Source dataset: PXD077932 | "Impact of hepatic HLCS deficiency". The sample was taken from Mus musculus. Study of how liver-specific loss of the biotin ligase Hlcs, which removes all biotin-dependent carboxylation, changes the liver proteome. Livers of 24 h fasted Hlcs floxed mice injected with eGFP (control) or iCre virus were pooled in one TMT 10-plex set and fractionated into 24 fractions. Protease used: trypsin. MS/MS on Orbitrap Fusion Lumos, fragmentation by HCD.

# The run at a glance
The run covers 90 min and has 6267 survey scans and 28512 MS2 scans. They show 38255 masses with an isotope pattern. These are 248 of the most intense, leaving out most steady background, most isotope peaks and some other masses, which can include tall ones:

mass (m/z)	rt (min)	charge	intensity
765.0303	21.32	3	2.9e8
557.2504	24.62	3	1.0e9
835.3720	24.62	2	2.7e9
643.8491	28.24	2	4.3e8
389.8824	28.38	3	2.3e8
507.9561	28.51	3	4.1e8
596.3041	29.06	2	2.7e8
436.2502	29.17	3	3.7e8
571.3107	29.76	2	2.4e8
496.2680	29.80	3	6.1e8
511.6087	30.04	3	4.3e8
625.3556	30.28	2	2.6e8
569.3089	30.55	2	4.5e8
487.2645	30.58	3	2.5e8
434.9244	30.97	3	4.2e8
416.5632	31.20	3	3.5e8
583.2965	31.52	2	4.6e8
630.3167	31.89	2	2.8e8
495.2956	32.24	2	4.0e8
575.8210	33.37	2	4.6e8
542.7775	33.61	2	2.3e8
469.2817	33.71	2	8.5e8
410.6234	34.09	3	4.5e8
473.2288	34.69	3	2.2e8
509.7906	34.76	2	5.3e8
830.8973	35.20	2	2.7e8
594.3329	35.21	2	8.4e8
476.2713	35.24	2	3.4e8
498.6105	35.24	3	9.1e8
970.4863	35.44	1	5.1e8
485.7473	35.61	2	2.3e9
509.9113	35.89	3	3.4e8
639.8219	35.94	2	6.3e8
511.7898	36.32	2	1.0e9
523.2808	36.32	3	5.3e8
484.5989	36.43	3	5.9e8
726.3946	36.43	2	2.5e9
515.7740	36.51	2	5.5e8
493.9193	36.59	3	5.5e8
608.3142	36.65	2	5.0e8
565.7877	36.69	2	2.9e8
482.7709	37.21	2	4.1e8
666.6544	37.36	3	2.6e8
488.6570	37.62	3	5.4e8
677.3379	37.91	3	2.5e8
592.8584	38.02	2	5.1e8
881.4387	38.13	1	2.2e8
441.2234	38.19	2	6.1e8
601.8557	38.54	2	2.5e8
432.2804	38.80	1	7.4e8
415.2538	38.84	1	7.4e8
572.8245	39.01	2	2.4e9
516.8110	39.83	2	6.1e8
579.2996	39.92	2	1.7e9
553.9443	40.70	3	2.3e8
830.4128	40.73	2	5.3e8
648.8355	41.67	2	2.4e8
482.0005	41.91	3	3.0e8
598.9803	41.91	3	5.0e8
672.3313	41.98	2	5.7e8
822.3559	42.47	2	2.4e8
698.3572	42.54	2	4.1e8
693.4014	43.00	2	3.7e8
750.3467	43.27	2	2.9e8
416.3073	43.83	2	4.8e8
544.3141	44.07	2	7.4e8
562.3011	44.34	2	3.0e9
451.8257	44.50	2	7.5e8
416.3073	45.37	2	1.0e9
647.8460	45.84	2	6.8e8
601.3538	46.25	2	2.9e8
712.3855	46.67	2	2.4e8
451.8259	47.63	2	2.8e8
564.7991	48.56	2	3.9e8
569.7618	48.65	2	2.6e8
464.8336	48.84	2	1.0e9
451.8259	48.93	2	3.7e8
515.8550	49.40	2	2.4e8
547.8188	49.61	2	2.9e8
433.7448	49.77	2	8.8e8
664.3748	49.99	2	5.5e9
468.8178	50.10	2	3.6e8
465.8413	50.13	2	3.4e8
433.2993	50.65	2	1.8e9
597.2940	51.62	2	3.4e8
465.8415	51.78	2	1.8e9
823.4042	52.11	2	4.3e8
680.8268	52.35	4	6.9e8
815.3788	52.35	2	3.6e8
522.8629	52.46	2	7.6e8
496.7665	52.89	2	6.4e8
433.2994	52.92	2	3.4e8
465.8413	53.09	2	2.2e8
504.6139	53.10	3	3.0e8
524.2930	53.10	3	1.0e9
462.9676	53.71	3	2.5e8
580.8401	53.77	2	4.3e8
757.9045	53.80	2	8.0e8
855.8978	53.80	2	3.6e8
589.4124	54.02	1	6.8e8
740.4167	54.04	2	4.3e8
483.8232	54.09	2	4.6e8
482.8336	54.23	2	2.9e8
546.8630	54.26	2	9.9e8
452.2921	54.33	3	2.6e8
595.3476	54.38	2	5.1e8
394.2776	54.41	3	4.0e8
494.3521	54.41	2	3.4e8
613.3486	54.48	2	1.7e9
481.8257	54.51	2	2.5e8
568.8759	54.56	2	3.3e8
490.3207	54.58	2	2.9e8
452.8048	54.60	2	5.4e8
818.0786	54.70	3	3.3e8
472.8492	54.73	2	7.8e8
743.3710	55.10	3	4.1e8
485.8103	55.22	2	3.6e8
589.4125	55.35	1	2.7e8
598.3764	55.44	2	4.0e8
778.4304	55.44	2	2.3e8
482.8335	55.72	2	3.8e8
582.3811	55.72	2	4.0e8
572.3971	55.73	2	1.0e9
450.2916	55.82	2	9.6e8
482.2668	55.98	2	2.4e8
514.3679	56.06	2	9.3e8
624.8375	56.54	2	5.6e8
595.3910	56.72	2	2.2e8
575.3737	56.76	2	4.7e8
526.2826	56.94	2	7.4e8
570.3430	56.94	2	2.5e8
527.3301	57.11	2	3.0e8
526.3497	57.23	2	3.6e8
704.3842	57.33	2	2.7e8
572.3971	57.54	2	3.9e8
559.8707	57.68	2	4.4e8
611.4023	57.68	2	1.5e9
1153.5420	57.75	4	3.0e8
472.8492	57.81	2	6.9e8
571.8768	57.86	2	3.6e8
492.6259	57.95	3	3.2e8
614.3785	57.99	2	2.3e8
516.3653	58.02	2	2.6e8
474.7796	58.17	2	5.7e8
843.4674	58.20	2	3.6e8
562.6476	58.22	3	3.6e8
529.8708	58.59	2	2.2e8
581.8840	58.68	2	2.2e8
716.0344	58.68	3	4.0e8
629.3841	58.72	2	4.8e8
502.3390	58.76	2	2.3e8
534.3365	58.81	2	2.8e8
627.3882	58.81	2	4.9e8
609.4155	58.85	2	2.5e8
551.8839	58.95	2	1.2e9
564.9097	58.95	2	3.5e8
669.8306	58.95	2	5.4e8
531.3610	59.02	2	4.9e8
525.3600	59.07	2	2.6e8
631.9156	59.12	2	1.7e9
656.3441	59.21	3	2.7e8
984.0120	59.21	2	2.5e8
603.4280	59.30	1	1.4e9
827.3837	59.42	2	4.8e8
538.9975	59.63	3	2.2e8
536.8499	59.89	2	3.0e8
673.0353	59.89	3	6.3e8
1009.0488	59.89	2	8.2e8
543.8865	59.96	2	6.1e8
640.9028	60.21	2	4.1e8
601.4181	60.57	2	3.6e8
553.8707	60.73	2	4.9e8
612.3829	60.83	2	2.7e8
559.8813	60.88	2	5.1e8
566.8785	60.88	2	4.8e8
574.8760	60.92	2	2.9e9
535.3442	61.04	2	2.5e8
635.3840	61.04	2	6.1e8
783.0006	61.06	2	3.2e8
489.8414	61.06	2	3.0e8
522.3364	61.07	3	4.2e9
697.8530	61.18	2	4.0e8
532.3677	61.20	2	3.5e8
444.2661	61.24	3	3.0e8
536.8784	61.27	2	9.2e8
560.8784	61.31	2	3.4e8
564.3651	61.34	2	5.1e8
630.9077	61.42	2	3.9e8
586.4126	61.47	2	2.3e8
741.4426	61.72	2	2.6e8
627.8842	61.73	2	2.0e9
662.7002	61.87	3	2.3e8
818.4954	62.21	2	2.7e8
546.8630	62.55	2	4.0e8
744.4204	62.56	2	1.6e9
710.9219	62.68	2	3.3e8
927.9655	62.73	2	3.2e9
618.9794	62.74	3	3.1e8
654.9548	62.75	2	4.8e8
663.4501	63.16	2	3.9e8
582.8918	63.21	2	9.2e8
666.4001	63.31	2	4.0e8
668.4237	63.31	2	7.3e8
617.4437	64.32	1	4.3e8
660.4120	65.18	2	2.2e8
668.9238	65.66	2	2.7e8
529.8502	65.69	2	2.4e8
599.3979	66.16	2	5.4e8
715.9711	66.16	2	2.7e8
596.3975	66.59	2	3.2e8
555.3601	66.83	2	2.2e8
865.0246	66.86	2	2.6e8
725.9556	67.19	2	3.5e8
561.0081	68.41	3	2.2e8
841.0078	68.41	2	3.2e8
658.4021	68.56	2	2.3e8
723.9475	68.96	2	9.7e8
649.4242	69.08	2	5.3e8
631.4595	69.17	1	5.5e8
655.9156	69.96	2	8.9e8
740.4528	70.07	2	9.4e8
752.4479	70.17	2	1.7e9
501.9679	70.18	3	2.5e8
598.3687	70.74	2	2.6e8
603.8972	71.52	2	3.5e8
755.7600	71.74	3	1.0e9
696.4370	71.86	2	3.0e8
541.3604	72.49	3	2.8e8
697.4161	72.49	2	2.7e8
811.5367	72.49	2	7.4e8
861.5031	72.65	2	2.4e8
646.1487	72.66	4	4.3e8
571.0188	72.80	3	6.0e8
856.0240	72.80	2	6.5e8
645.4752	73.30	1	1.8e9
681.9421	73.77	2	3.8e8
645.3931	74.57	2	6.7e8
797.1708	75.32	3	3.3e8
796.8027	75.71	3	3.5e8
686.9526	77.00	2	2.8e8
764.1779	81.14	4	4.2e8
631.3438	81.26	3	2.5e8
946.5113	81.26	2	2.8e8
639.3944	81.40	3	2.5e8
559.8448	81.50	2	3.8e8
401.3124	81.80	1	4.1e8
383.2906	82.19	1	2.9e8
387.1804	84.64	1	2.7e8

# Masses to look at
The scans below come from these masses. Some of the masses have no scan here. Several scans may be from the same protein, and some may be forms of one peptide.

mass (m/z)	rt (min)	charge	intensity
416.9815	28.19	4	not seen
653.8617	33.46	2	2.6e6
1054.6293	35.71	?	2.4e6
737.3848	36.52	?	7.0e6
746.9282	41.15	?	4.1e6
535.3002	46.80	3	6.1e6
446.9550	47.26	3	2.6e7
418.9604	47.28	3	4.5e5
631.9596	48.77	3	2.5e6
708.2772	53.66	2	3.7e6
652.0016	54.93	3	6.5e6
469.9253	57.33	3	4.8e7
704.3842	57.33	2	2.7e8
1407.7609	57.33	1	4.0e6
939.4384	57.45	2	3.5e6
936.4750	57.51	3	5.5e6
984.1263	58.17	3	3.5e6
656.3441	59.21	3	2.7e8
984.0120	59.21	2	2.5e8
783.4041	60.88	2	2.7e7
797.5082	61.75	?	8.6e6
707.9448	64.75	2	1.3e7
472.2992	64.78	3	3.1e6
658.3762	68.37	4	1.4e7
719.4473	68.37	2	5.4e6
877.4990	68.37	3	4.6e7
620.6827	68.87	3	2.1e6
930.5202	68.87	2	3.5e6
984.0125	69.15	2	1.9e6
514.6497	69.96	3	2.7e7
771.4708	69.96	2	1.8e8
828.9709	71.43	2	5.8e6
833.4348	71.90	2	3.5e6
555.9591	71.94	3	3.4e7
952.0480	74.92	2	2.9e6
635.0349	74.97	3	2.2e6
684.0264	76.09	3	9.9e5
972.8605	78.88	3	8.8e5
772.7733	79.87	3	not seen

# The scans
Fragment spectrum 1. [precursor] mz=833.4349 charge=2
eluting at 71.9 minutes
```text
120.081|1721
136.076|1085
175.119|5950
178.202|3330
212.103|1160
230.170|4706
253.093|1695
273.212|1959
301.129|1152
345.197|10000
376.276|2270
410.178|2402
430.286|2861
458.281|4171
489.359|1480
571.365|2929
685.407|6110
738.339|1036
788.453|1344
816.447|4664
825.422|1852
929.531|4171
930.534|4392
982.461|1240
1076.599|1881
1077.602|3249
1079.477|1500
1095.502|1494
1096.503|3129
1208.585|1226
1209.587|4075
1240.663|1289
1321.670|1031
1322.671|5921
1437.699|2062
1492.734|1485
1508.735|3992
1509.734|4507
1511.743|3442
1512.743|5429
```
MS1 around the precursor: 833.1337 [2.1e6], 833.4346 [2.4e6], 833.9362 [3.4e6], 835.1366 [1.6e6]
Best match: (tmt)-DIINMLFYHDR - almost certain
From: Glycogen phosphorylase, liver form (Pygl, Q9ET01)
Interpreted peaks:
mz,ion
120.081,Imm-F
136.076,Imm-Y
175.119,y1
230.170,whole tag
253.093,internal HD
301.129,internal YH
345.197,b1
410.178,y3-NH3
430.286,a2
458.281,b2
571.365,b3
685.407,b4
788.453,a5
816.447,b5
929.531,b6
930.534,b6 iso1
1076.599,b7
1095.502,y8
1208.585,y9
1321.670,y10

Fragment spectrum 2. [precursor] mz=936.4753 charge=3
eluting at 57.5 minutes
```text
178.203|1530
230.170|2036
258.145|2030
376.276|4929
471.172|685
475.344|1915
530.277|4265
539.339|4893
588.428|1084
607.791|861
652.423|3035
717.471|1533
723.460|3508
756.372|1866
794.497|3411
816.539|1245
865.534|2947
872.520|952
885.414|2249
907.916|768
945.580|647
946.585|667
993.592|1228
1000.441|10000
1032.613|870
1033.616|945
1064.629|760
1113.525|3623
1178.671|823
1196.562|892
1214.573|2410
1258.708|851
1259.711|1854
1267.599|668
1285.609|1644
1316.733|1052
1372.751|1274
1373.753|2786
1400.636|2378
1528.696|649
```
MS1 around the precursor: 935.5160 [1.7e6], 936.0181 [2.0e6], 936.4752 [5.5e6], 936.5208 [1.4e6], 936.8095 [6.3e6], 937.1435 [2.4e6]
Best match: (tmt)-EGNPEEDITADQTNAQAAALYK(tmt) - almost certain
From: Macrophage-capping protein (Capg, Q99LB4)
Interpreted peaks:
mz,ion
230.170,whole tag
376.276,y1
471.172,internal PEED
530.277,b3
539.339,y2
652.423,y3
723.460,y4
756.372,b5
794.497,y5
865.534,y6
885.414,b6
993.592,y7
1000.441,b7
1064.629,y8
1113.525,b8
1178.671,y9
1196.562,b9-H2O
1214.573,b9
1267.599,b10-H2O
1285.609,b10
1400.636,b11
1528.696,b12

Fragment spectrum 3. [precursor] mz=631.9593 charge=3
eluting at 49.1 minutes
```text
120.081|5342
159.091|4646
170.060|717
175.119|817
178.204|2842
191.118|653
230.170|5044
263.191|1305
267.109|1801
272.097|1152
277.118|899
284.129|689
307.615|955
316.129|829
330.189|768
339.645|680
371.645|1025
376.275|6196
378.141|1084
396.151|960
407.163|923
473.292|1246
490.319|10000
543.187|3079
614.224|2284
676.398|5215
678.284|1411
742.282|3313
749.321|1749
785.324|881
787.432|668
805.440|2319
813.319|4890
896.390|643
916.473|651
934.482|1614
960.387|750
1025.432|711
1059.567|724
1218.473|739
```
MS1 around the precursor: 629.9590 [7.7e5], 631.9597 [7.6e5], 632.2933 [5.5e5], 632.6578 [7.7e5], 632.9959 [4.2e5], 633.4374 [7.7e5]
Best match: HEEM(ox)AQAFEEWNK(tmt) - almost certain
From: 6-phosphogluconate dehydrogenase, decarboxylating (Pgd, Q9DCD0)
Interpreted peaks:
mz,ion
120.081,Imm-F
159.091,Imm-W
230.170,whole tag
267.109,b2
272.097,b4++
277.118,internal FE
307.615,b5++
316.129,internal EW
330.189,y3-NH3++
371.645,b6++
376.275,y1
378.141,b3-H2O
396.151,b3
407.163,b7++
473.292,y2-NH3
490.319,y2
543.187,b4
614.224,b5
676.398,y3
678.284,b6-CH4SO
742.282,b6
749.321,b7-CH4SO
785.324,a7
787.432,y4-H2O
805.440,y4
813.319,b7
896.390,b8-CH4SO
916.473,y5-H2O
934.482,y5
960.387,b8
1025.432,b9-CH4SO
1218.473,b10

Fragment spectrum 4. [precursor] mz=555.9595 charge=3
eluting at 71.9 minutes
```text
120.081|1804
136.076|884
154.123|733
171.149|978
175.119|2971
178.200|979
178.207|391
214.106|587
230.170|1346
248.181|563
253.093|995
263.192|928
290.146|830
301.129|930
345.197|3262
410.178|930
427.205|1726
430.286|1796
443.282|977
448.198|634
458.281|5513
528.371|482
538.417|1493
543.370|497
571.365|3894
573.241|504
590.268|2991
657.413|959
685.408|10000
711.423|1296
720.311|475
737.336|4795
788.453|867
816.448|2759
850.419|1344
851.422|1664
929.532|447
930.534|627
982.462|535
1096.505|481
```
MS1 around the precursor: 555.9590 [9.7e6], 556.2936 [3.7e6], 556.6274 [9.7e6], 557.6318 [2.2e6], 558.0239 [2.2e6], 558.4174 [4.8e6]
The same neutral mass as scan 1, in a different charge state and at about the same time. The peaks in common include scan 1's b1, b2, b3, b4, b5, b6 and y1.
Best match: (tmt)-DIINMLFYHDR - almost certain
From: Glycogen phosphorylase, liver form (Pygl, Q9ET01)
Interpreted peaks:
mz,ion
120.081,Imm-F
136.076,Imm-Y
175.119,y1
214.106,y3++
230.170,whole tag
253.093,internal HD
290.146,y2
301.129,internal YH
345.197,b1
410.178,y3-NH3
427.205,y3
430.286,a2
448.198,internal FYH
458.281,b2
543.370,a3
571.365,b3
573.241,y4-NH3
590.268,y4
657.413,a4
685.408,b4
720.311,y5-NH3
737.336,y5
788.453,a5
816.448,b5
850.419,y6
929.532,b6

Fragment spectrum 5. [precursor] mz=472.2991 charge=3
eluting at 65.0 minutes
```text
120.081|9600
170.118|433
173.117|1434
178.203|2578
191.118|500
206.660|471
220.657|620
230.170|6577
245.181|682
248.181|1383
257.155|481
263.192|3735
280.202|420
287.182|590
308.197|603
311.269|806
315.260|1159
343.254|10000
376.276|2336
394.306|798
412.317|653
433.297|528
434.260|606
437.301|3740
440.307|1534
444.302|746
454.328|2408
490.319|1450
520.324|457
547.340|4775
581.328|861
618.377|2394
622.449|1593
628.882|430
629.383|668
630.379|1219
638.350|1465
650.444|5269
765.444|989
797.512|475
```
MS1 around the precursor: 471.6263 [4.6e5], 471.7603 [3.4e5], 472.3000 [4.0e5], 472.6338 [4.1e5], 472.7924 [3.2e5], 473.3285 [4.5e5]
Best match: (tmt)-LPPIFAGNK(tmt) - almost certain
From: Epidermal growth factor receptor kinase substrate 8-like protein 2 (Eps8l2, Q99K30)
Interpreted peaks:
mz,ion
120.081,Imm-F
230.170,whole tag
308.197,internal PPI
315.260,a1
343.254,b1
376.276,y1
412.317,a2
440.307,b2
490.319,y2
547.340,y3
618.377,y4
622.449,a4
650.444,b4
765.444,y5
797.512,b5

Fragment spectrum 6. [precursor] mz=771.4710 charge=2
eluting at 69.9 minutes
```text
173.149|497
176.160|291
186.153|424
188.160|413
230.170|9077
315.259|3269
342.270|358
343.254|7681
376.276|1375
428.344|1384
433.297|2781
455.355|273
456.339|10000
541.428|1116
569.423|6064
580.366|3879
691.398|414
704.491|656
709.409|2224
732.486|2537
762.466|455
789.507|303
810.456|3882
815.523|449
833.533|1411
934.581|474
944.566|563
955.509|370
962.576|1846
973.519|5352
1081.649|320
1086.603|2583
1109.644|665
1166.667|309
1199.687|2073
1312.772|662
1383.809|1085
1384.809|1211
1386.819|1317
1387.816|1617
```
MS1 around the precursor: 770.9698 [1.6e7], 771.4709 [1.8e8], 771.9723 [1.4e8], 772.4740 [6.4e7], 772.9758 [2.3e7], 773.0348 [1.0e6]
Best match: (tmt)-LLIYTEFGK(tmt) - almost certain
From: Homogentisate 1,2-dioxygenase (Hgd, O09173)
Interpreted peaks:
mz,ion
230.170,whole tag
315.259,a1
343.254,b1
376.276,y1
428.344,a2
433.297,y2
456.339,b2
541.428,a3
569.423,b3
580.366,y3
691.398,y4-H2O
704.491,a4
709.409,y4
732.486,b4
762.466,parent-H2O++
810.456,y5
815.523,b5-H2O
833.533,b5
934.581,a6
944.566,b6-H2O
955.509,y6-H2O
962.576,b6
973.519,y6
1081.649,a7
1086.603,y7
1109.644,b7
1166.667,b8
1199.687,y8

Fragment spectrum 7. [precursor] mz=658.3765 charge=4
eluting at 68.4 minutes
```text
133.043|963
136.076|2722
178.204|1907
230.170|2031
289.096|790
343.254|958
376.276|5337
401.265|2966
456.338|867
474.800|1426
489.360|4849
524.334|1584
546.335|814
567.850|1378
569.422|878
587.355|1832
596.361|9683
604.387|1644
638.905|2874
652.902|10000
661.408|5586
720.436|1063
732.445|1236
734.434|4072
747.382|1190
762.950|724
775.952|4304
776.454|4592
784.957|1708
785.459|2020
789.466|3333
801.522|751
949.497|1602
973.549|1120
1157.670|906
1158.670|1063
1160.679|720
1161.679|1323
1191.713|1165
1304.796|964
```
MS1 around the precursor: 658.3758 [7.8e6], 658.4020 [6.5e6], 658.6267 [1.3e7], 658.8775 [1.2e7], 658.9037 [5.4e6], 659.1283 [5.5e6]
Best match: (tmt)-K(tmt)VDFVSGLYTLC(cam)GAGDIK(tmt) - almost certain
From: Homogentisate 1,2-dioxygenase (Hgd, O09173)
Interpreted peaks:
mz,ion
133.043,Imm-C(cam)
136.076,Imm-Y
230.170,whole tag
289.096,internal C(cam)GA
376.276,y1
401.265,b3++
474.800,b4++
489.360,y2
524.334,b5++
567.850,b6++
587.355,y3-NH3
596.361,b7++
604.387,y3
652.902,b8++
661.408,y4
732.445,y5
734.434,b9++
775.952,b10-H2O++
776.454,b10-H2O++ iso1
784.957,b10++
785.459,b10++ iso1
789.466,y6
801.522,b3
949.497,y7
1191.713,b7
1304.796,b8

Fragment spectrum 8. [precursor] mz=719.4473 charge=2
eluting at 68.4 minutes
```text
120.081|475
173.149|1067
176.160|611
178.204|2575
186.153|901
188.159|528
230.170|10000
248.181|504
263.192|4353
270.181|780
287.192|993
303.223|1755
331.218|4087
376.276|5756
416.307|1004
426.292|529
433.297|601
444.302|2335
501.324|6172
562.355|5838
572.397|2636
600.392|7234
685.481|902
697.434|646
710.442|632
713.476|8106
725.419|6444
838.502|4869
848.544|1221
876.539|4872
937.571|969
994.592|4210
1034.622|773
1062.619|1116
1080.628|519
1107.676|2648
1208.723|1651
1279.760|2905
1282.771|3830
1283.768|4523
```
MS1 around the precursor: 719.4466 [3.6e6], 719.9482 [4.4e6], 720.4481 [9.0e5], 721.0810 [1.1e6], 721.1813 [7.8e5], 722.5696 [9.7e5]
Best match: (tmt)-TLGVLYWK(tmt) - almost certain
From: Acireductone dioxygenase (Adi1, Q99JT9)
Interpreted peaks:
mz,ion
230.170,whole tag
270.181,internal LGV
303.223,a1
331.218,b1
376.276,y1
416.307,a2
426.292,b2-H2O
444.302,b2
501.324,b3
562.355,y2
572.397,a4
600.392,b4
685.481,a5
710.442,parent-H2O++
713.476,b5
725.419,y3
838.502,y4
848.544,a6
876.539,b6
937.571,y5
994.592,y6
1034.622,a7
1062.619,b7
1107.676,y7

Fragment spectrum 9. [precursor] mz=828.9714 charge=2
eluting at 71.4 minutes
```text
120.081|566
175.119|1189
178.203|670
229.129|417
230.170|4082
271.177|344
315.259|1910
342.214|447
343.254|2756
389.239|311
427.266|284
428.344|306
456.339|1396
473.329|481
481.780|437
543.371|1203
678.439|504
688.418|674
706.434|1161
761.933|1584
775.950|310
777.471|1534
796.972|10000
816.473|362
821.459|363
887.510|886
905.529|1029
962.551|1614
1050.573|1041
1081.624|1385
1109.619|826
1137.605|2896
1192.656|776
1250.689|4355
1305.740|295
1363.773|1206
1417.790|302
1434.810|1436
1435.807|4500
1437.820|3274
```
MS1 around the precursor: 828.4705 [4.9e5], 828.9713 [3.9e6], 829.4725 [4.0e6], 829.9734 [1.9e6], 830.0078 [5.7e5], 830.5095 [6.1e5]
Best match: (tmt)-IISYAQGFM(ox)LLR - almost certain
From: 6-phosphogluconate dehydrogenase, decarboxylating (Pgd, Q9DCD0)
Interpreted peaks:
mz,ion
120.081,Imm-F
175.119,y1
230.170,whole tag
271.177,y2-NH3
315.259,a1
343.254,b1
428.344,a2
456.339,b2
543.371,b3
678.439,a4
688.418,b4-H2O
706.434,b4
777.471,b5
796.972,parent-CH4SO++
816.473,y7-CH4SO
887.510,y8-CH4SO
905.529,b6
962.551,b7
1050.573,y9-CH4SO
1081.624,a8
1109.619,b8
1137.605,y10-CH4SO
1192.656,b9-CH4SO
1250.689,y11-CH4SO
1305.740,b10-CH4SO

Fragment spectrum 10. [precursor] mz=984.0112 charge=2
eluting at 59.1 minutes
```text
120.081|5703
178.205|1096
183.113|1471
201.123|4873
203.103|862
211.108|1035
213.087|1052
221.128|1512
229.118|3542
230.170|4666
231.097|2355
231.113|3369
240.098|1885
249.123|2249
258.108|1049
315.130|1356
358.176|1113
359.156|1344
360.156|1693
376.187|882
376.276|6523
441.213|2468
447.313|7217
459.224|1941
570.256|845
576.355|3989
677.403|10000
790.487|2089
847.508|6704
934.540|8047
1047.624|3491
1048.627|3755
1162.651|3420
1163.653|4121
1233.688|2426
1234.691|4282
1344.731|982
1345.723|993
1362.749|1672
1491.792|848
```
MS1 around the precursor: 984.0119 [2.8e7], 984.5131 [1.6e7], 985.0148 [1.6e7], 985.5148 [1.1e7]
Best match: EVFTEQADLSGITEAK(tmt) - almost certain
From: a variant or close relative of Serine protease inhibitor A3K (Serpina3k, P07759)
Interpreted peaks:
mz,ion
120.081,Imm-F
201.123,a2
203.103,internal TE-CO
211.108,b2-H2O
213.087,internal TE-H2O
221.128,internal FT-CO
229.118,b2
230.170,whole tag
231.097,internal TE
231.113,internal FT-H2O
240.098,internal EQ-H2O
249.123,internal FT
258.108,internal EQ
315.130,internal QAD
358.176,b3-H2O
359.156,internal TEQ
376.187,b3
376.276,y1
447.313,y2
459.224,b4-H2O
576.355,y3
677.403,y4
790.487,y5
847.508,y6
934.540,y7
1047.624,y8
1048.627,y8 iso1
1162.651,y9
1163.653,y9 iso1
1233.688,y10
1344.731,y11-NH3
1345.723,y11-NH3 iso1

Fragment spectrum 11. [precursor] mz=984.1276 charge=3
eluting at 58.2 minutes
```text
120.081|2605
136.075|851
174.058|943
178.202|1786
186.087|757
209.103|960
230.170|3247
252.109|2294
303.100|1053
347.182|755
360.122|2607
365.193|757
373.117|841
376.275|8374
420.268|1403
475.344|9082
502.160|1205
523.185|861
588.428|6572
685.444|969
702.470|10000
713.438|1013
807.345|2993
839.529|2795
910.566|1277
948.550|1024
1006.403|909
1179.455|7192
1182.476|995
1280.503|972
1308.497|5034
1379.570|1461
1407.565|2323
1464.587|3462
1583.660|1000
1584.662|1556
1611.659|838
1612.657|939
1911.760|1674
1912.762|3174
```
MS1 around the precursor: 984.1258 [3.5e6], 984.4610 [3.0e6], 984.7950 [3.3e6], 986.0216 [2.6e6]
Best match: (ac)-MEGYQRPC(cam)DEVGFNADEAHNIVK(tmt) - almost certain
From: Dynein light chain Tctex-type 3 (Dynlt3, P56387)
Interpreted peaks:
mz,ion
120.081,Imm-F
136.075,Imm-Y
174.058,b1
186.087,internal NA
209.103,internal AH
230.170,whole tag
252.109,internal HN
303.100,b2
360.122,b3
365.193,internal HNI
373.117,internal PC(cam)D
376.275,y1
420.268,y5++
475.344,y2
502.160,internal PC(cam)DE
523.185,b4
588.428,y3
685.444,y4-NH3
702.470,y4
807.345,b6
839.529,y5
910.566,y6
1179.455,b9
1280.503,a10
1308.497,b10
1379.570,a11
1407.565,b11
1464.587,b12
1583.660,a13
1584.662,a13 iso1
1611.659,b13
1612.657,b13 iso1
1911.760,b16
1912.762,b16 iso1

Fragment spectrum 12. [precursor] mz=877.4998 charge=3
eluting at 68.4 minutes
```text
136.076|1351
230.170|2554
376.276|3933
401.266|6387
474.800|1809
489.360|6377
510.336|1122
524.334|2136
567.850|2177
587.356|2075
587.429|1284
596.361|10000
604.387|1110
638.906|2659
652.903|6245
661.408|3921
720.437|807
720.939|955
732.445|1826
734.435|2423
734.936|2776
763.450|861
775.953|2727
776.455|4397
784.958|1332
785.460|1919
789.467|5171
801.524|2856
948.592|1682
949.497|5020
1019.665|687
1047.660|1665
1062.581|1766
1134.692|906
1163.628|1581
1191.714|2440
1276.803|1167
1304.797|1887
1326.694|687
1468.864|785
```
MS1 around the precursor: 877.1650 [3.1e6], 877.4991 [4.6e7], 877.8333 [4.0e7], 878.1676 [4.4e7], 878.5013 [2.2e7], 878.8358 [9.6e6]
The same neutral mass as scan 7, at another charge and at about the same time. The peaks in common include that scan's b10++, y1, y2, y3, y4, y5, y6 and y7.
Best match: (tmt)-K(tmt)VDFVSGLYTLC(cam)GAGDIK(tmt) - almost certain
From: Homogentisate 1,2-dioxygenase (Hgd, O09173)
Interpreted peaks:
mz,ion
136.076,Imm-Y
230.170,whole tag
376.276,y1
401.266,b3++
474.800,b4++
489.360,y2
524.334,b5++
567.850,b6++
587.356,y3-NH3
587.429,b1
596.361,b7++
604.387,y3
652.903,b8++
661.408,y4
732.445,y5
734.435,b9++
734.936,b9++ iso1
775.953,b10-H2O++
776.455,b10-H2O++ iso1
784.958,b10++
785.460,b10++ iso1
789.467,y6
801.524,b3
948.592,b4
949.497,y7
1019.665,a5
1047.660,b5
1062.581,y8
1134.692,b6
1163.628,y9
1191.714,b7
1276.803,a8
1304.797,b8
1326.694,y10

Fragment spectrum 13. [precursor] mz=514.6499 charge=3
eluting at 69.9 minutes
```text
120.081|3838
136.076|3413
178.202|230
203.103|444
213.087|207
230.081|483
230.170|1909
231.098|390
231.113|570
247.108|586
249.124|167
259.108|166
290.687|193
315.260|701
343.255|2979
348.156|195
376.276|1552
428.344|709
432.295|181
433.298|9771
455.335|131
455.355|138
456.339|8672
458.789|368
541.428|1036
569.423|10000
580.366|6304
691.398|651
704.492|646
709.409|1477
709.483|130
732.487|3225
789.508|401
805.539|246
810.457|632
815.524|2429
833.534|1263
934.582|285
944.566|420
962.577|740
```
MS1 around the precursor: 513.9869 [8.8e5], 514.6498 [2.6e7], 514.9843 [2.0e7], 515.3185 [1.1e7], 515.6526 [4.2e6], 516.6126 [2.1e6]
Same neutral mass as scan 6, at another charge and at about the same time. The peaks in common include that scan's b4, b5, b6, y1, y2, y3, y4 and y5.
Best match: (tmt)-LLIYTEFGK(tmt) - almost certain
From: Homogentisate 1,2-dioxygenase (Hgd, O09173)
Interpreted peaks:
mz,ion
120.081,Imm-F
136.076,Imm-Y
203.103,internal TE-CO
213.087,internal TE-H2O
230.170,whole tag
231.098,internal TE
290.687,y3++
315.260,a1
343.255,b1
376.276,y1
428.344,a2
433.298,y2
456.339,b2
541.428,a3
569.423,b3
580.366,y3
691.398,y4-H2O
704.492,a4
709.409,y4
732.487,b4
805.539,a5
810.457,y5
815.524,b5-H2O
833.534,b5
934.582,a6
944.566,b6-H2O
962.577,b6

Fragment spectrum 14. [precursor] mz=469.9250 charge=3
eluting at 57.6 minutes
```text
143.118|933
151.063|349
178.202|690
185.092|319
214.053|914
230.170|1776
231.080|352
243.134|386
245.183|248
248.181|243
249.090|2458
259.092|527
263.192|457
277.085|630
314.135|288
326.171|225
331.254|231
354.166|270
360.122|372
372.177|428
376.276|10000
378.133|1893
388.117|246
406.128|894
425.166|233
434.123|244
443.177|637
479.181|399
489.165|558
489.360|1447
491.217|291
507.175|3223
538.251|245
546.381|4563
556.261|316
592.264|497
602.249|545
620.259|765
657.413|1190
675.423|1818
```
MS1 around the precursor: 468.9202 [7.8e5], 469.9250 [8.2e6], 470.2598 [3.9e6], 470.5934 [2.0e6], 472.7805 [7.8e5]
Best match: TM(ox)EEILEGLK(tmt) - almost certain
From: Serine protease inhibitor A3K (Serpina3k, P07759)
Interpreted peaks:
mz,ion
185.092,b2-CH4SO
230.170,whole tag
231.080,b2-H2O
243.134,internal EI
245.183,y2++
249.090,b2
259.092,internal EE
277.085,internal M(ox)E
314.135,b3-CH4SO
354.166,internal EEI-H2O
360.122,b3-H2O
372.177,internal EEI
376.276,y1
378.133,b3
388.117,internal M(ox)EE-H2O
406.128,internal M(ox)EE
443.177,b4-CH4SO
479.181,a4
489.165,b4-H2O
489.360,y2
507.175,b4
546.381,y3
556.261,b5-CH4SO
592.264,a5
602.249,b5-H2O
620.259,b5
657.413,y4-H2O
675.423,y4

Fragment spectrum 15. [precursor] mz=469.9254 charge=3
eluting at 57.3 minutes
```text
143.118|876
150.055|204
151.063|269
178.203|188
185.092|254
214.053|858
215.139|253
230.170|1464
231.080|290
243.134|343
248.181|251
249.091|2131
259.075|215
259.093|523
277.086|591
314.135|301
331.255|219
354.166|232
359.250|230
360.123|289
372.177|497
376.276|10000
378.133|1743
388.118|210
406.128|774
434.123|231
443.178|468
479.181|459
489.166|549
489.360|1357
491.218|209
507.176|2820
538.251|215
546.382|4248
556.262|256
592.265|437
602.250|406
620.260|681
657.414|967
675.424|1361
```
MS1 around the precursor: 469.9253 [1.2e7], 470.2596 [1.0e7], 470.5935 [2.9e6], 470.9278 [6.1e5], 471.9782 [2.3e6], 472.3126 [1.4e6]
Same precursor as scan 14 and at about the same time. Shared peaks include that scan's b2, b3, b4, b5, y1, y2, y3 and y4.
Best match: TM(ox)EEILEGLK(tmt) - almost certain
From: Serine protease inhibitor A3K (Serpina3k, P07759)
Interpreted peaks:
mz,ion
185.092,b2-CH4SO
215.139,internal EI-CO
230.170,whole tag
231.080,b2-H2O
243.134,internal EI
249.091,b2
259.075,internal M(ox)E-H2O
259.093,internal EE
277.086,internal M(ox)E
314.135,b3-CH4SO
354.166,internal EEI-H2O
359.250,y1-NH3
360.123,b3-H2O
372.177,internal EEI
376.276,y1
378.133,b3
388.118,internal M(ox)EE-H2O
406.128,internal M(ox)EE
443.178,b4-CH4SO
479.181,a4
489.166,b4-H2O
489.360,y2
507.176,b4
546.382,y3
556.262,b5-CH4SO
592.265,a5
602.250,b5-H2O
620.260,b5
657.414,y4-H2O
675.424,y4

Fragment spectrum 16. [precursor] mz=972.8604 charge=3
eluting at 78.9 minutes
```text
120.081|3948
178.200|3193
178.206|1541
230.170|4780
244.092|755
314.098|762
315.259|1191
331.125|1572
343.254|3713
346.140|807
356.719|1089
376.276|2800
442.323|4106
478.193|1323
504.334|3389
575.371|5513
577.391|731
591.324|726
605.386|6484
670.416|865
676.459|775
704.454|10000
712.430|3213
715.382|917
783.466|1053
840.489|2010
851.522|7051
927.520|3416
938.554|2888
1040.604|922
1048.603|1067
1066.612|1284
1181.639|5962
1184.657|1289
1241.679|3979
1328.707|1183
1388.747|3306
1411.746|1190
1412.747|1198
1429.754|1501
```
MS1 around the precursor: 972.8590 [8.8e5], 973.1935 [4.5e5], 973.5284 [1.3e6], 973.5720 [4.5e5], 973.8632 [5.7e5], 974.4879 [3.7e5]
Best match: (tmt)-LVYVFSQDFTVFGGSLSGAHAQK(tmt) - almost certain
From: Propionyl-CoA carboxylase beta chain, mitochondrial (Pccb, Q99MN9)
Interpreted peaks:
mz,ion
120.081,Imm-F
230.170,whole tag
244.092,internal QD
315.259,a1
331.125,internal SQD
343.254,b1
356.719,y4++
376.276,y1
442.323,b2
478.193,internal FSQD
504.334,y2
575.371,y3
577.391,a3
605.386,b3
676.459,a4
704.454,b4
712.430,y4
783.466,y5
840.489,y6
851.522,b5
927.520,y7
938.554,b6
1040.604,y8
1048.603,b7-H2O
1066.612,b7
1181.639,b8
1184.657,y10
1241.679,y11
1328.707,b9
1388.747,y12
1411.746,b10-H2O
1412.747,b10-H2O iso1
1429.754,b10

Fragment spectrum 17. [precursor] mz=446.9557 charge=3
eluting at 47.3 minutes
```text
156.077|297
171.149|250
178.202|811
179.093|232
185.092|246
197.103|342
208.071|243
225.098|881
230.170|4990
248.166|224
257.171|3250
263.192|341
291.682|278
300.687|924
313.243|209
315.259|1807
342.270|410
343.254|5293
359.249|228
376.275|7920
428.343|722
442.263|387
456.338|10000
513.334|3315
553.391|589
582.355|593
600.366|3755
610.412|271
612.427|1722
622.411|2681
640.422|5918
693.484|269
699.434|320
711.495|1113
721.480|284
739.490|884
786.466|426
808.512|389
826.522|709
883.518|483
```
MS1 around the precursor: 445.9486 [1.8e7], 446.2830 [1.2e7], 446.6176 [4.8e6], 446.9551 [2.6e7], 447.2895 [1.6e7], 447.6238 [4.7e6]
Best match: (tmt)-ILPSVSHK(tmt) - almost certain
From: Homogentisate 1,2-dioxygenase (Hgd, O09173)
Interpreted peaks:
mz,ion
185.092,internal PS
197.103,internal SH-CO
225.098,internal SH
230.170,whole tag
257.171,y2++
291.682,y3-H2O++
300.687,y3++
315.259,a1
343.254,b1
359.249,y1-NH3
376.275,y1
428.343,a2
442.263,y6++
456.338,b2
513.334,y2
553.391,b3
582.355,y3-H2O
600.366,y3
612.427,a4
622.411,b4-H2O
640.422,b4
699.434,y4
711.495,a5
721.480,b5-H2O
739.490,b5
786.466,y5
808.512,b6-H2O
826.522,b6
883.518,y6

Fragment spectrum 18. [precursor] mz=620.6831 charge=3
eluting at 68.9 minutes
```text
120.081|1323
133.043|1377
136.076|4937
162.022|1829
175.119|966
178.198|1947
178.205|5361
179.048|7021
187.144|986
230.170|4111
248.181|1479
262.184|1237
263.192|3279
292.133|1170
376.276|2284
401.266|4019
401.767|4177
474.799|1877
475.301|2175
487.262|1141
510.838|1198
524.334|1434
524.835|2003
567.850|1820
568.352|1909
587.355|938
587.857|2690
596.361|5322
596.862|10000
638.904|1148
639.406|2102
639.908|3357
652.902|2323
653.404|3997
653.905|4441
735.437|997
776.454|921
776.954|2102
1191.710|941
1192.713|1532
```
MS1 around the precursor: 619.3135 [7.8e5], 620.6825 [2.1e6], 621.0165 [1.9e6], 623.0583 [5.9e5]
Compared with scan 7, the neutral mass is about 770.45 Da lighter. Recurring here: that scan's b3++, b4++, b5++, b6++, b7, b7++ and b8++. Moved by the same mass: that scan's y7 to 179.048 (y1 here).
Best match: (tmt)-K(tmt)VDFVSGLYTLC(cam) - almost certain
From: Homogentisate 1,2-dioxygenase (Hgd, O09173)
Interpreted peaks:
mz,ion
120.081,Imm-F
133.043,Imm-C(cam)
136.076,Imm-Y
179.048,y1
230.170,whole tag
292.133,y2
401.266,b3++
401.767,b3++ iso1
474.799,b4++
475.301,b4++ iso1
524.334,b5++
567.850,b6++
568.352,b6++ iso1
587.355,b7-H2O++
596.361,b7++
652.902,b8++
1191.710,b7

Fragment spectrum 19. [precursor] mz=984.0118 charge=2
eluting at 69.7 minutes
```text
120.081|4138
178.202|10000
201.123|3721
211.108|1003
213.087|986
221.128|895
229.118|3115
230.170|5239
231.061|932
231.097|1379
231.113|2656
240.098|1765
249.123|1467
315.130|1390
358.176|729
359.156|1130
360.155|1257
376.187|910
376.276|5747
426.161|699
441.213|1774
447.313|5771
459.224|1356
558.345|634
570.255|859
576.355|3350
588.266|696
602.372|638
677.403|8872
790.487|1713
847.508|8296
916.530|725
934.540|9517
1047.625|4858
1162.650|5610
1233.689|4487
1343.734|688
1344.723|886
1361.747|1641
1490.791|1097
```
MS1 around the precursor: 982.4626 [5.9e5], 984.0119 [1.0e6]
The same precursor as scan 10, but 11 min later. The peaks in common include scan 10's y3, y4, y5, y6, y7, y8, y9 and y10.
Best match: EVFTEQADLSGITEAK(tmt) - almost certain
From: a variant or close relative of Serine protease inhibitor A3K (Serpina3k, P07759)
Interpreted peaks:
mz,ion
120.081,Imm-F
201.123,a2
211.108,b2-H2O
213.087,internal TE-H2O
221.128,internal FT-CO
229.118,b2
230.170,whole tag
231.097,internal TE
231.113,internal FT-H2O
249.123,internal FT
315.130,internal QAD
358.176,b3-H2O
359.156,internal TEQ
376.187,b3
376.276,y1
447.313,y2
459.224,b4-H2O
558.345,y3-H2O
576.355,y3
588.266,b5-H2O
677.403,y4
790.487,y5
847.508,y6
916.530,y7-H2O
934.540,y7
1047.625,y8
1162.650,y9
1233.689,y10
1343.734,y11-H2O
1344.723,y11-NH3
1361.747,y11
1490.791,y12

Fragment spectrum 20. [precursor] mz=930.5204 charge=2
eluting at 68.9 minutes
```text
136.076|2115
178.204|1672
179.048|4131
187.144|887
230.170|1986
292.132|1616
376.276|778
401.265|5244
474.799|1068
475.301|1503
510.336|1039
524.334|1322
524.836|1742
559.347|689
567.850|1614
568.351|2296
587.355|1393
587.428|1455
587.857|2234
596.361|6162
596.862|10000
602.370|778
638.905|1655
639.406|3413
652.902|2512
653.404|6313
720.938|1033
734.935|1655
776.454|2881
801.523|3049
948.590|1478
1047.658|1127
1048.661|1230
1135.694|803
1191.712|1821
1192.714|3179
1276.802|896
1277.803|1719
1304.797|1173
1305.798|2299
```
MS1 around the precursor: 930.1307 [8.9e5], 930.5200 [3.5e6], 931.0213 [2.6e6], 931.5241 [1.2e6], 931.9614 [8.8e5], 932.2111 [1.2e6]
The same neutral mass as scan 18, at another charge and at about the same time. The peaks in common include scan 18's b6++, b7, b7++, b8++, y1 and y2.
Best match: (tmt)-K(tmt)VDFVSGLYTLC(cam) - almost certain
From: Homogentisate 1,2-dioxygenase (Hgd, O09173)
Interpreted peaks:
mz,ion
136.076,Imm-Y
179.048,y1
230.170,whole tag
292.132,y2
567.850,b6++
587.355,b7-H2O++
587.428,b1
596.361,b7++
652.902,b8++
801.523,b3
948.590,b4
1047.658,b5
1048.661,b5 iso1
1191.712,b7
1276.802,a8
1304.797,b8

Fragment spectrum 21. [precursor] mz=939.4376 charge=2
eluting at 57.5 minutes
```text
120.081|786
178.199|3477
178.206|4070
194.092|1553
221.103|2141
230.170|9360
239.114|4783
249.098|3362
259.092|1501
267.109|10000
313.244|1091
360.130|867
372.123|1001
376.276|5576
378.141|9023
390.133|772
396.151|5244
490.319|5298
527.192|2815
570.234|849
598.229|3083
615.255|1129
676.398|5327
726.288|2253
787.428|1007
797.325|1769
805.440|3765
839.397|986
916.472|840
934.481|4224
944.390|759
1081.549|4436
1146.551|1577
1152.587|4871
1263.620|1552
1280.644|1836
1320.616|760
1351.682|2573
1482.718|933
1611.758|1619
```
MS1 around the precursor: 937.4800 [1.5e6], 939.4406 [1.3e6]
Compared with scan 3, this peptide measures about 16.00 Da lighter. Shared peaks include that scan's b2, b3, y1, y2, y3, y4 and y5. Shifted by that mass: that scan's b4 to 527.192, b5 to 598.229, b6 to 726.288, b7 to 797.325, b8 to 944.390.
Best match: HEEMAQAFEEWNK(tmt) - almost certain
From: 6-phosphogluconate dehydrogenase, decarboxylating (Pgd, Q9DCD0)
Interpreted peaks:
mz,ion
120.081,Imm-F
230.170,whole tag
239.114,a2
249.098,b2-H2O
259.092,internal EE
267.109,b2
372.123,internal EEM-H2O
376.276,y1
378.141,b3-H2O
390.133,internal EEM
396.151,b3
490.319,y2
527.192,b4
570.234,a5
598.229,b5
676.398,y3
726.288,b6
787.428,y4-H2O
797.325,b7
805.440,y4
916.472,y5-H2O
934.481,y5
944.390,b8
1081.549,y6
1152.587,y7
1263.620,y8-NH3
1280.644,y8
1351.682,y9
1482.718,y10
1611.758,y11

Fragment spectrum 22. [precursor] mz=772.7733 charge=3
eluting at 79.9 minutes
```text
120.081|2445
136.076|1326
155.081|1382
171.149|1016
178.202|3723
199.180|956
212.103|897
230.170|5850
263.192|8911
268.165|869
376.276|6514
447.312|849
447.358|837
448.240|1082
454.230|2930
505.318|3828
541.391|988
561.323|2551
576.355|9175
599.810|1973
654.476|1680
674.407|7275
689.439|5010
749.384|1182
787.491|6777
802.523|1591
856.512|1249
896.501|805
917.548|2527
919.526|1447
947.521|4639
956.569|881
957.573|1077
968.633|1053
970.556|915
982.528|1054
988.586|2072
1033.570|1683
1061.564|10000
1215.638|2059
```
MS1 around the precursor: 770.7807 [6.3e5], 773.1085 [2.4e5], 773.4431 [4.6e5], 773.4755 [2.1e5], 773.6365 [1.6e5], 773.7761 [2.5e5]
Best match: (tmt)-W(diox)LLLC(cam)NPGLADLIAEK(tmt) - highly likely
From: Glycogen phosphorylase, liver form (Pygl, Q9ET01)
Interpreted peaks:
mz,ion
155.081,internal PG
212.103,internal NP
230.170,whole tag
268.165,internal PGL
376.276,y1
448.240,b1
454.230,internal PGLAD
505.318,y2
561.323,b2
576.355,y3
674.407,b3
689.439,y4
787.491,b4
802.523,y5
917.548,y6
919.526,a5
947.521,b5
988.586,y7
1033.570,a6
1061.564,b6
1215.638,b8

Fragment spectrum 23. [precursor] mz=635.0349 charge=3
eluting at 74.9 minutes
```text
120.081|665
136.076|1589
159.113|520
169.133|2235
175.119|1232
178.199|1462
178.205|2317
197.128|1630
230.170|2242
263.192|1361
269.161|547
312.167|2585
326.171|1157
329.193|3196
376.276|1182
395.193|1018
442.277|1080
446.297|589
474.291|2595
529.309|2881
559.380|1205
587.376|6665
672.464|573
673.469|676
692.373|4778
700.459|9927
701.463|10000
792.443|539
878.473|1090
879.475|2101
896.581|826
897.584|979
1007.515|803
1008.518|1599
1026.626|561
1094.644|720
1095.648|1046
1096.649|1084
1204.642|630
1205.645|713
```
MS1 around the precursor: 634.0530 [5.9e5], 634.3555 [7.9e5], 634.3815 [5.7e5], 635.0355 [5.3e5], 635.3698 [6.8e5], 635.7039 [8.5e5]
Best match: (tmt)-PFLLPVESVYSIPGR - almost certain
From: Elongation factor Tu, mitochondrial (Tufm, Q8BFR5)
Interpreted peaks:
mz,ion
120.081,Imm-F
136.076,Imm-Y
169.133,internal PV-CO
175.119,y1
197.128,internal PV
230.170,whole tag
312.167,y3-NH3
326.171,internal PVE
329.193,y3
442.277,y4
446.297,a2
474.291,b2
529.309,y5
559.380,a3
587.376,b3
672.464,a4
692.373,y6
700.459,b4
878.473,y8
896.581,b6
1007.515,y9
1094.644,b8-H2O

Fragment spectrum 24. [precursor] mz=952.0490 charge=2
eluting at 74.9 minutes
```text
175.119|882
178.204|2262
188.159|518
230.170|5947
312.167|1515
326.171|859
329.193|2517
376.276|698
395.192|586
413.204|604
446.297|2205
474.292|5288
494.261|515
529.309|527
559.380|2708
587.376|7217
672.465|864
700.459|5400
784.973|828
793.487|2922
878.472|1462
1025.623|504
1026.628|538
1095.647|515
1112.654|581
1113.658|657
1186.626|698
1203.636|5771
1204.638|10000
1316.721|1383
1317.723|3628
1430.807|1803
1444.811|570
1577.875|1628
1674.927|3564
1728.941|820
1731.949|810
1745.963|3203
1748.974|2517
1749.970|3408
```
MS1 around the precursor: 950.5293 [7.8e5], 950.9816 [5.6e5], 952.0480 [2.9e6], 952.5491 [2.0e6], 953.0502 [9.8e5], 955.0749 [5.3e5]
Same neutral mass as scan 23, at another charge and at about the same time. The peaks in common include scan 23's b2, b3, b4, y1, y3, y5 and y8.
Best match: (tmt)-PFLLPVESVYSIPGR - almost certain
From: Elongation factor Tu, mitochondrial (Tufm, Q8BFR5)
Interpreted peaks:
mz,ion
175.119,y1
230.170,whole tag
312.167,y3-NH3
326.171,internal PVE
329.193,y3
413.204,internal PVES
446.297,a2
474.292,b2
529.309,y5
559.380,a3
587.376,b3
672.465,a4
700.459,b4
878.472,y8
1025.623,b7
1026.628,b7 iso1
1112.654,b8
1113.658,b8 iso1
1203.636,y11
1316.721,y12

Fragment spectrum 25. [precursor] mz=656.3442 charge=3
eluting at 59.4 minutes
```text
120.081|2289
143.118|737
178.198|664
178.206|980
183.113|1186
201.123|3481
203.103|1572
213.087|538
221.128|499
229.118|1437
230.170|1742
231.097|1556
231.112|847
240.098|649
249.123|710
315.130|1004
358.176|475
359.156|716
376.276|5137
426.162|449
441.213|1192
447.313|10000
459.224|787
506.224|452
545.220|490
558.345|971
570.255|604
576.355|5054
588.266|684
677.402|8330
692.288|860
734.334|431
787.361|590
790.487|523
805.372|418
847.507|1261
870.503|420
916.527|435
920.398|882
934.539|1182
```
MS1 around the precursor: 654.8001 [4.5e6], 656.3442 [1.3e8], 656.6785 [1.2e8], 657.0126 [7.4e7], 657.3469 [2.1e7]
The same neutral mass as scan 19, in a different charge state, but 10 min earlier. Recurring here: scan 19's b2, y1, y2, y3, y4, y5, y6 and y7.
Best match: EVFTEQADLSGITEAK(tmt) - almost certain
From: a variant or close relative of Serine protease inhibitor A3K (Serpina3k, P07759)
Interpreted peaks:
mz,ion
120.081,Imm-F
201.123,a2
203.103,internal TE-CO
213.087,internal TE-H2O
221.128,internal FT-CO
229.118,b2
230.170,whole tag
231.097,internal TE
231.112,internal FT-H2O
249.123,internal FT
315.130,internal QAD
358.176,b3-H2O
359.156,internal TEQ
376.276,y1
447.313,y2
459.224,b4-H2O
506.224,internal FTEQ
558.345,y3-H2O
576.355,y3
588.266,b5-H2O
677.402,y4
734.334,b6
787.361,b7-H2O
790.487,y5
805.372,b7
847.507,y6
916.527,y7-H2O
920.398,b8
934.539,y7

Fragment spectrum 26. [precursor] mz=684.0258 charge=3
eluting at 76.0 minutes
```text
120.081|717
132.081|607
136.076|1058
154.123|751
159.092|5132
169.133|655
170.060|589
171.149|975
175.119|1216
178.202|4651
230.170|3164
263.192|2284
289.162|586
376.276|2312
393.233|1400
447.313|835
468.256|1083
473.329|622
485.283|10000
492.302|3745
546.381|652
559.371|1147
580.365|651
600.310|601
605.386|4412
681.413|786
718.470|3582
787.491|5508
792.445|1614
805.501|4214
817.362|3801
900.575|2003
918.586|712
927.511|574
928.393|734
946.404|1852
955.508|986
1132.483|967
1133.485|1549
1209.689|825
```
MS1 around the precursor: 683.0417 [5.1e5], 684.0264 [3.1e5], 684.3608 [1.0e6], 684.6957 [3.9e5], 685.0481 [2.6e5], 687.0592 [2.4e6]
Best match: (tmt)-YVLLSIWEGC(cam)DPVNR - almost certain
From: Prolyl endopeptidase (Prep, Q9QUR6)
Interpreted peaks:
mz,ion
136.076,Imm-Y
159.092,Imm-W
175.119,y1
230.170,whole tag
289.162,y2
393.233,b1
468.256,y4-NH3
485.283,y4
492.302,b2
600.310,y5
605.386,b3
718.470,b4
787.491,b5-H2O
805.501,b5
817.362,y7
900.575,b6-H2O
918.586,b6
928.393,y8-H2O
946.404,y8
1132.483,y9

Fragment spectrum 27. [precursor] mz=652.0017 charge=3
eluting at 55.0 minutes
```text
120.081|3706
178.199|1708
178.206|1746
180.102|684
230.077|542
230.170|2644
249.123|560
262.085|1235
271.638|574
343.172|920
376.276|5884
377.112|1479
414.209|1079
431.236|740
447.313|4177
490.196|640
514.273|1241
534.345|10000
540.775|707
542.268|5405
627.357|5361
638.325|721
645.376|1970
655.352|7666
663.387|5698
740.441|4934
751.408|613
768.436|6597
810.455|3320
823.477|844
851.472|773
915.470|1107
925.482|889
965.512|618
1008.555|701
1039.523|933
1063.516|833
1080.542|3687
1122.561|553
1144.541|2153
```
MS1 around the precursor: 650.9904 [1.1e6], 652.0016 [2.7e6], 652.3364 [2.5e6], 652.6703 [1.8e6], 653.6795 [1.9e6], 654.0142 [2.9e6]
Best match: RGEAQLLM(ox)NDFESAK(tmt) - almost certain
From: Peptidyl-prolyl cis-trans isomerase FKBP5 (Fkbp5, Q64378)
Interpreted peaks:
mz,ion
120.081,Imm-F
230.077,internal ND
230.170,whole tag
262.085,internal M(ox)N
271.638,b5++
343.172,b3
376.276,y1
377.112,internal M(ox)ND
414.209,b4
447.313,y2
490.196,internal LM(ox)ND
514.273,a5
534.345,y3
542.268,b5
627.357,a6
638.325,b6-NH3
645.376,y4-H2O
655.352,b6
663.387,y4
740.441,a7
751.408,b7-NH3
768.436,b7
810.455,y5
851.472,b8-CH4SO
915.470,b8
925.482,y6
965.512,b9-CH4SO
1039.523,y7
1080.542,b10-CH4SO
1122.561,y8-CH4SO
1144.541,b10

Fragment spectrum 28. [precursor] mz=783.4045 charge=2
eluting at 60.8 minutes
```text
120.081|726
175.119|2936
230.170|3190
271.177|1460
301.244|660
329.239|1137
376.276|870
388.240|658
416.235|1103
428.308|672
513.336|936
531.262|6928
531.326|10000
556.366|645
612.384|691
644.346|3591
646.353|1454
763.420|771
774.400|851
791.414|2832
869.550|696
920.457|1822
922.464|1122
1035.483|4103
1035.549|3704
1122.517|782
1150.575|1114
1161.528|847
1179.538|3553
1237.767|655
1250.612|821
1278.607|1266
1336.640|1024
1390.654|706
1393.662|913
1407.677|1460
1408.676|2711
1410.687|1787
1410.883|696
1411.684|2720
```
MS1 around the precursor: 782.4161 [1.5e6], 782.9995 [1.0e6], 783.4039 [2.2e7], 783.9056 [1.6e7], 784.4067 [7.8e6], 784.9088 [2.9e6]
Best match: (tmt)-GEDLFEDSGVIR - almost certain
From: Peptidyl-prolyl cis-trans isomerase FKBP5 (Fkbp5, Q64378)
Interpreted peaks:
mz,ion
120.081,Imm-F
175.119,y1
230.170,whole tag
271.177,y2-NH3
388.240,a2
416.235,b2
531.262,b3
531.326,y5
644.346,b4
646.353,y6
763.420,a5
774.400,parent-H2O++
791.414,b5
920.457,b6
922.464,y8
1035.483,b7
1035.549,y9
1122.517,b8
1150.575,y10
1161.528,b9-H2O
1179.538,b9
1250.612,a10
1278.607,b10

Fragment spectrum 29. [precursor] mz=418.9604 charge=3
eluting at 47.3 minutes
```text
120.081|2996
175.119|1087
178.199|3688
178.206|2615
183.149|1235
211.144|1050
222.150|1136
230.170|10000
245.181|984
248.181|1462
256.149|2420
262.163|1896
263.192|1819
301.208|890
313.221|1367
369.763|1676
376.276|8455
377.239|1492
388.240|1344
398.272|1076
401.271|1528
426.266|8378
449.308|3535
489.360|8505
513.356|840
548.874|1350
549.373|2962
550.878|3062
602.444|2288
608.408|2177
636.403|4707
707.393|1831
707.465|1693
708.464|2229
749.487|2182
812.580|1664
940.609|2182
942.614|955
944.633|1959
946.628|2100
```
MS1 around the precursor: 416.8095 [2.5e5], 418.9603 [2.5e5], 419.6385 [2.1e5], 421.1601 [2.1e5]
Best match: (tmt)-GRPLLLK(tmt) - highly likely
From: Semaphorin-4G (Sema4g, Q9WUH7)
Interpreted peaks:
mz,ion
222.150,b2++
230.170,whole tag
245.181,y2++
262.163,b3-NH3++
376.276,y1
426.266,b2-NH3
489.360,y2
602.444,y3
636.403,b4-NH3
749.487,b5-NH3
812.580,y5

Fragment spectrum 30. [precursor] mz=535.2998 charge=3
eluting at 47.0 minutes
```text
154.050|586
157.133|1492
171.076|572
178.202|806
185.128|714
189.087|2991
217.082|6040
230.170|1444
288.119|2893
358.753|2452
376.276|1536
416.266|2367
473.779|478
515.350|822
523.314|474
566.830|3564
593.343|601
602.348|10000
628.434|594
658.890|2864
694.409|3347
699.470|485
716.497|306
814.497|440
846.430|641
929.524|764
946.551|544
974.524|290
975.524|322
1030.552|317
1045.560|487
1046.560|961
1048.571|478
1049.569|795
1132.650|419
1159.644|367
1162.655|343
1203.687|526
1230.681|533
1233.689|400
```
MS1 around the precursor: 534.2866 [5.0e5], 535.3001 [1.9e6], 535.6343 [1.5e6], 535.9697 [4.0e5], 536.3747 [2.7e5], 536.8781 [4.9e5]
Best match: SEAIASVDDAIRK(tmt) - almost certain
From: Epidermal growth factor receptor kinase substrate 8-like protein 2 (Eps8l2, Q99K30)
Interpreted peaks:
mz,ion
157.133,internal AI-CO
185.128,internal AI
189.087,a2
217.082,b2
230.170,whole tag
288.119,b3
358.753,y4++
376.276,y1
416.266,y5++
473.779,y6++
515.350,y2-NH3
523.314,y7++
566.830,y8++
593.343,y9-H2O++
602.348,y9++
628.434,y3-NH3
658.890,y10++
694.409,y11++
699.470,y4-NH3
716.497,y4
814.497,y5-NH3
929.524,y6-NH3
946.551,y6
1132.650,y8
1203.687,y9

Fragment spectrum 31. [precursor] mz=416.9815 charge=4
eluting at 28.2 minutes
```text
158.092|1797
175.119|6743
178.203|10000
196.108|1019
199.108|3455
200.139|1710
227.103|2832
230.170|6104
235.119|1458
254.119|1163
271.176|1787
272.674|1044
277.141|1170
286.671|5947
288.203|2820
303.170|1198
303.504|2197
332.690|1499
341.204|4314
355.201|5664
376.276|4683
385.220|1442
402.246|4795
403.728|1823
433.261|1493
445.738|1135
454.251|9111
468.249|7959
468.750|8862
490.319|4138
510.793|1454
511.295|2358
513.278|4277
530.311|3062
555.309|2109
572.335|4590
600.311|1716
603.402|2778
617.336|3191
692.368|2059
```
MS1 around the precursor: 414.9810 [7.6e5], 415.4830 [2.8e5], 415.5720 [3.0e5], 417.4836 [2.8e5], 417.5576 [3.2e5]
Best match: (tmt)-ADRHPELSQNLR - almost certain
From: CMRF35-like molecule 8 (Cd300a, Q6SJQ0)
Interpreted peaks:
mz,ion
158.092,y1-NH3
175.119,y1
199.108,internal PE-CO
227.103,internal PE
230.170,whole tag
235.119,internal HP
271.176,y2-NH3
286.671,b3++
288.203,y2
355.201,b4++
385.220,y3-NH3
402.246,y3
403.728,b5++
468.249,b6++
468.750,b6++ iso1
513.278,y4-NH3
555.309,b3-NH3
572.335,b3
600.311,y5-NH3
617.336,y5
692.368,b4-NH3

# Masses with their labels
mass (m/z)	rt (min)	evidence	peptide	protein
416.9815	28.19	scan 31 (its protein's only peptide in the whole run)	(tmt)-ADRHPELSQNLR	Cd300a (rests on one peptide)
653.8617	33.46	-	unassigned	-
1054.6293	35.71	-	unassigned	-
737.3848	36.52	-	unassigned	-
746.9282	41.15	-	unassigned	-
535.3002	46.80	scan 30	SEAIASVDDAIRK(tmt)	Eps8l2
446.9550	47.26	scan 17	(tmt)-ILPSVSHK(tmt)	Hgd
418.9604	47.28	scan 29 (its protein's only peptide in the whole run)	(tmt)-GRPLLLK(tmt)	Sema4g (rests on one peptide)
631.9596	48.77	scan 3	HEEM(ox)AQAFEEWNK(tmt)	Pgd
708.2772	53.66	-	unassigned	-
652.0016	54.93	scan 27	RGEAQLLM(ox)NDFESAK(tmt)	Fkbp5
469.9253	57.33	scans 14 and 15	TM(ox)EEILEGLK(tmt)	Serpina3k
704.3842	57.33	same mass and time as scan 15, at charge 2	TM(ox)EEILEGLK(tmt)	Serpina3k
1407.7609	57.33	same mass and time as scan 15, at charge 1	TM(ox)EEILEGLK(tmt)	Serpina3k
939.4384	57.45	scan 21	HEEMAQAFEEWNK(tmt)	Pgd
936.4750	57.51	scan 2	(tmt)-EGNPEEDITADQTNAQAAALYK(tmt)	Capg
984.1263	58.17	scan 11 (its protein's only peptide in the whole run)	(ac)-MEGYQRPC(cam)DEVGFNADEAHNIVK(tmt)	Dynlt3 (rests on one peptide)
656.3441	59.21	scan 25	EVFTEQADLSGITEAK(tmt)	a variant or close relative of Serpina3k
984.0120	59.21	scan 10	EVFTEQADLSGITEAK(tmt)	a variant or close relative of Serpina3k
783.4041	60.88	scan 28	(tmt)-GEDLFEDSGVIR	Fkbp5
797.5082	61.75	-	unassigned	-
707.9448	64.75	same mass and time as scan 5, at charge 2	(tmt)-LPPIFAGNK(tmt)	Eps8l2
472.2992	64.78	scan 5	(tmt)-LPPIFAGNK(tmt)	Eps8l2
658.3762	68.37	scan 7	(tmt)-K(tmt)VDFVSGLYTLC(cam)GAGDIK(tmt)	Hgd
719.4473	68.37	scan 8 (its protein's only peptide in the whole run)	(tmt)-TLGVLYWK(tmt)	Adi1 (rests on one peptide)
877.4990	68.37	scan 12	(tmt)-K(tmt)VDFVSGLYTLC(cam)GAGDIK(tmt)	Hgd
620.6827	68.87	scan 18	(tmt)-K(tmt)VDFVSGLYTLC(cam)	Hgd
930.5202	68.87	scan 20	(tmt)-K(tmt)VDFVSGLYTLC(cam)	Hgd
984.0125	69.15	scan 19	EVFTEQADLSGITEAK(tmt)	a variant or close relative of Serpina3k
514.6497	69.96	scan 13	(tmt)-LLIYTEFGK(tmt)	Hgd
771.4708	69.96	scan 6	(tmt)-LLIYTEFGK(tmt)	Hgd
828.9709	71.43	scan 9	(tmt)-IISYAQGFM(ox)LLR	Pgd
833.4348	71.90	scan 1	(tmt)-DIINMLFYHDR	Pygl
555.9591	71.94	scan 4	(tmt)-DIINMLFYHDR	Pygl
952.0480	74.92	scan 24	(tmt)-PFLLPVESVYSIPGR	Tufm
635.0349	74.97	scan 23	(tmt)-PFLLPVESVYSIPGR	Tufm
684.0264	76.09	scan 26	(tmt)-YVLLSIWEGC(cam)DPVNR	Prep
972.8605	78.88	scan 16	(tmt)-LVYVFSQDFTVFGGSLSGAHAQK(tmt)	Pccb
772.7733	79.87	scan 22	(tmt)-W(diox)LLLC(cam)NPGLADLIAEK(tmt)	Pygl

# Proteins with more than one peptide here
- Scans 1, 4 and 22: 2 peptides of Glycogen phosphorylase, liver form (Pygl, Q9ET01). These scans cover residues 492-507 and 761-771 of its 850 residues.
- Scans 3, 9 and 21: 2 peptides of 6-phosphogluconate dehydrogenase, decarboxylating (Pgd, Q9DCD0). These scans cover residues 213-225 and 332-343 of its 483 residues.
- Scans 5 and 30: 2 peptides of Epidermal growth factor receptor kinase substrate 8-like protein 2 (Eps8l2, Q99K30). These scans cover residues 65-77 and 578-586 of its 729 residues.
- Scans 6, 7, 12, 13, 17, 18 and 20: 4 peptides of Homogentisate 1,2-dioxygenase (Hgd, O09173). These scans cover residues 64-71, 109-126 and 163-171 of its 445 residues.
- Scans 10, 14, 15, 19 and 25: 2 peptides of Serine protease inhibitor A3K (Serpina3k, P07759) or of its close relatives.
- Scans 27 and 28: 2 peptides of Peptidyl-prolyl cis-trans isomerase FKBP5 (Fkbp5, Q64378). These scans cover residues 139-150 and 357-371 of its 456 residues.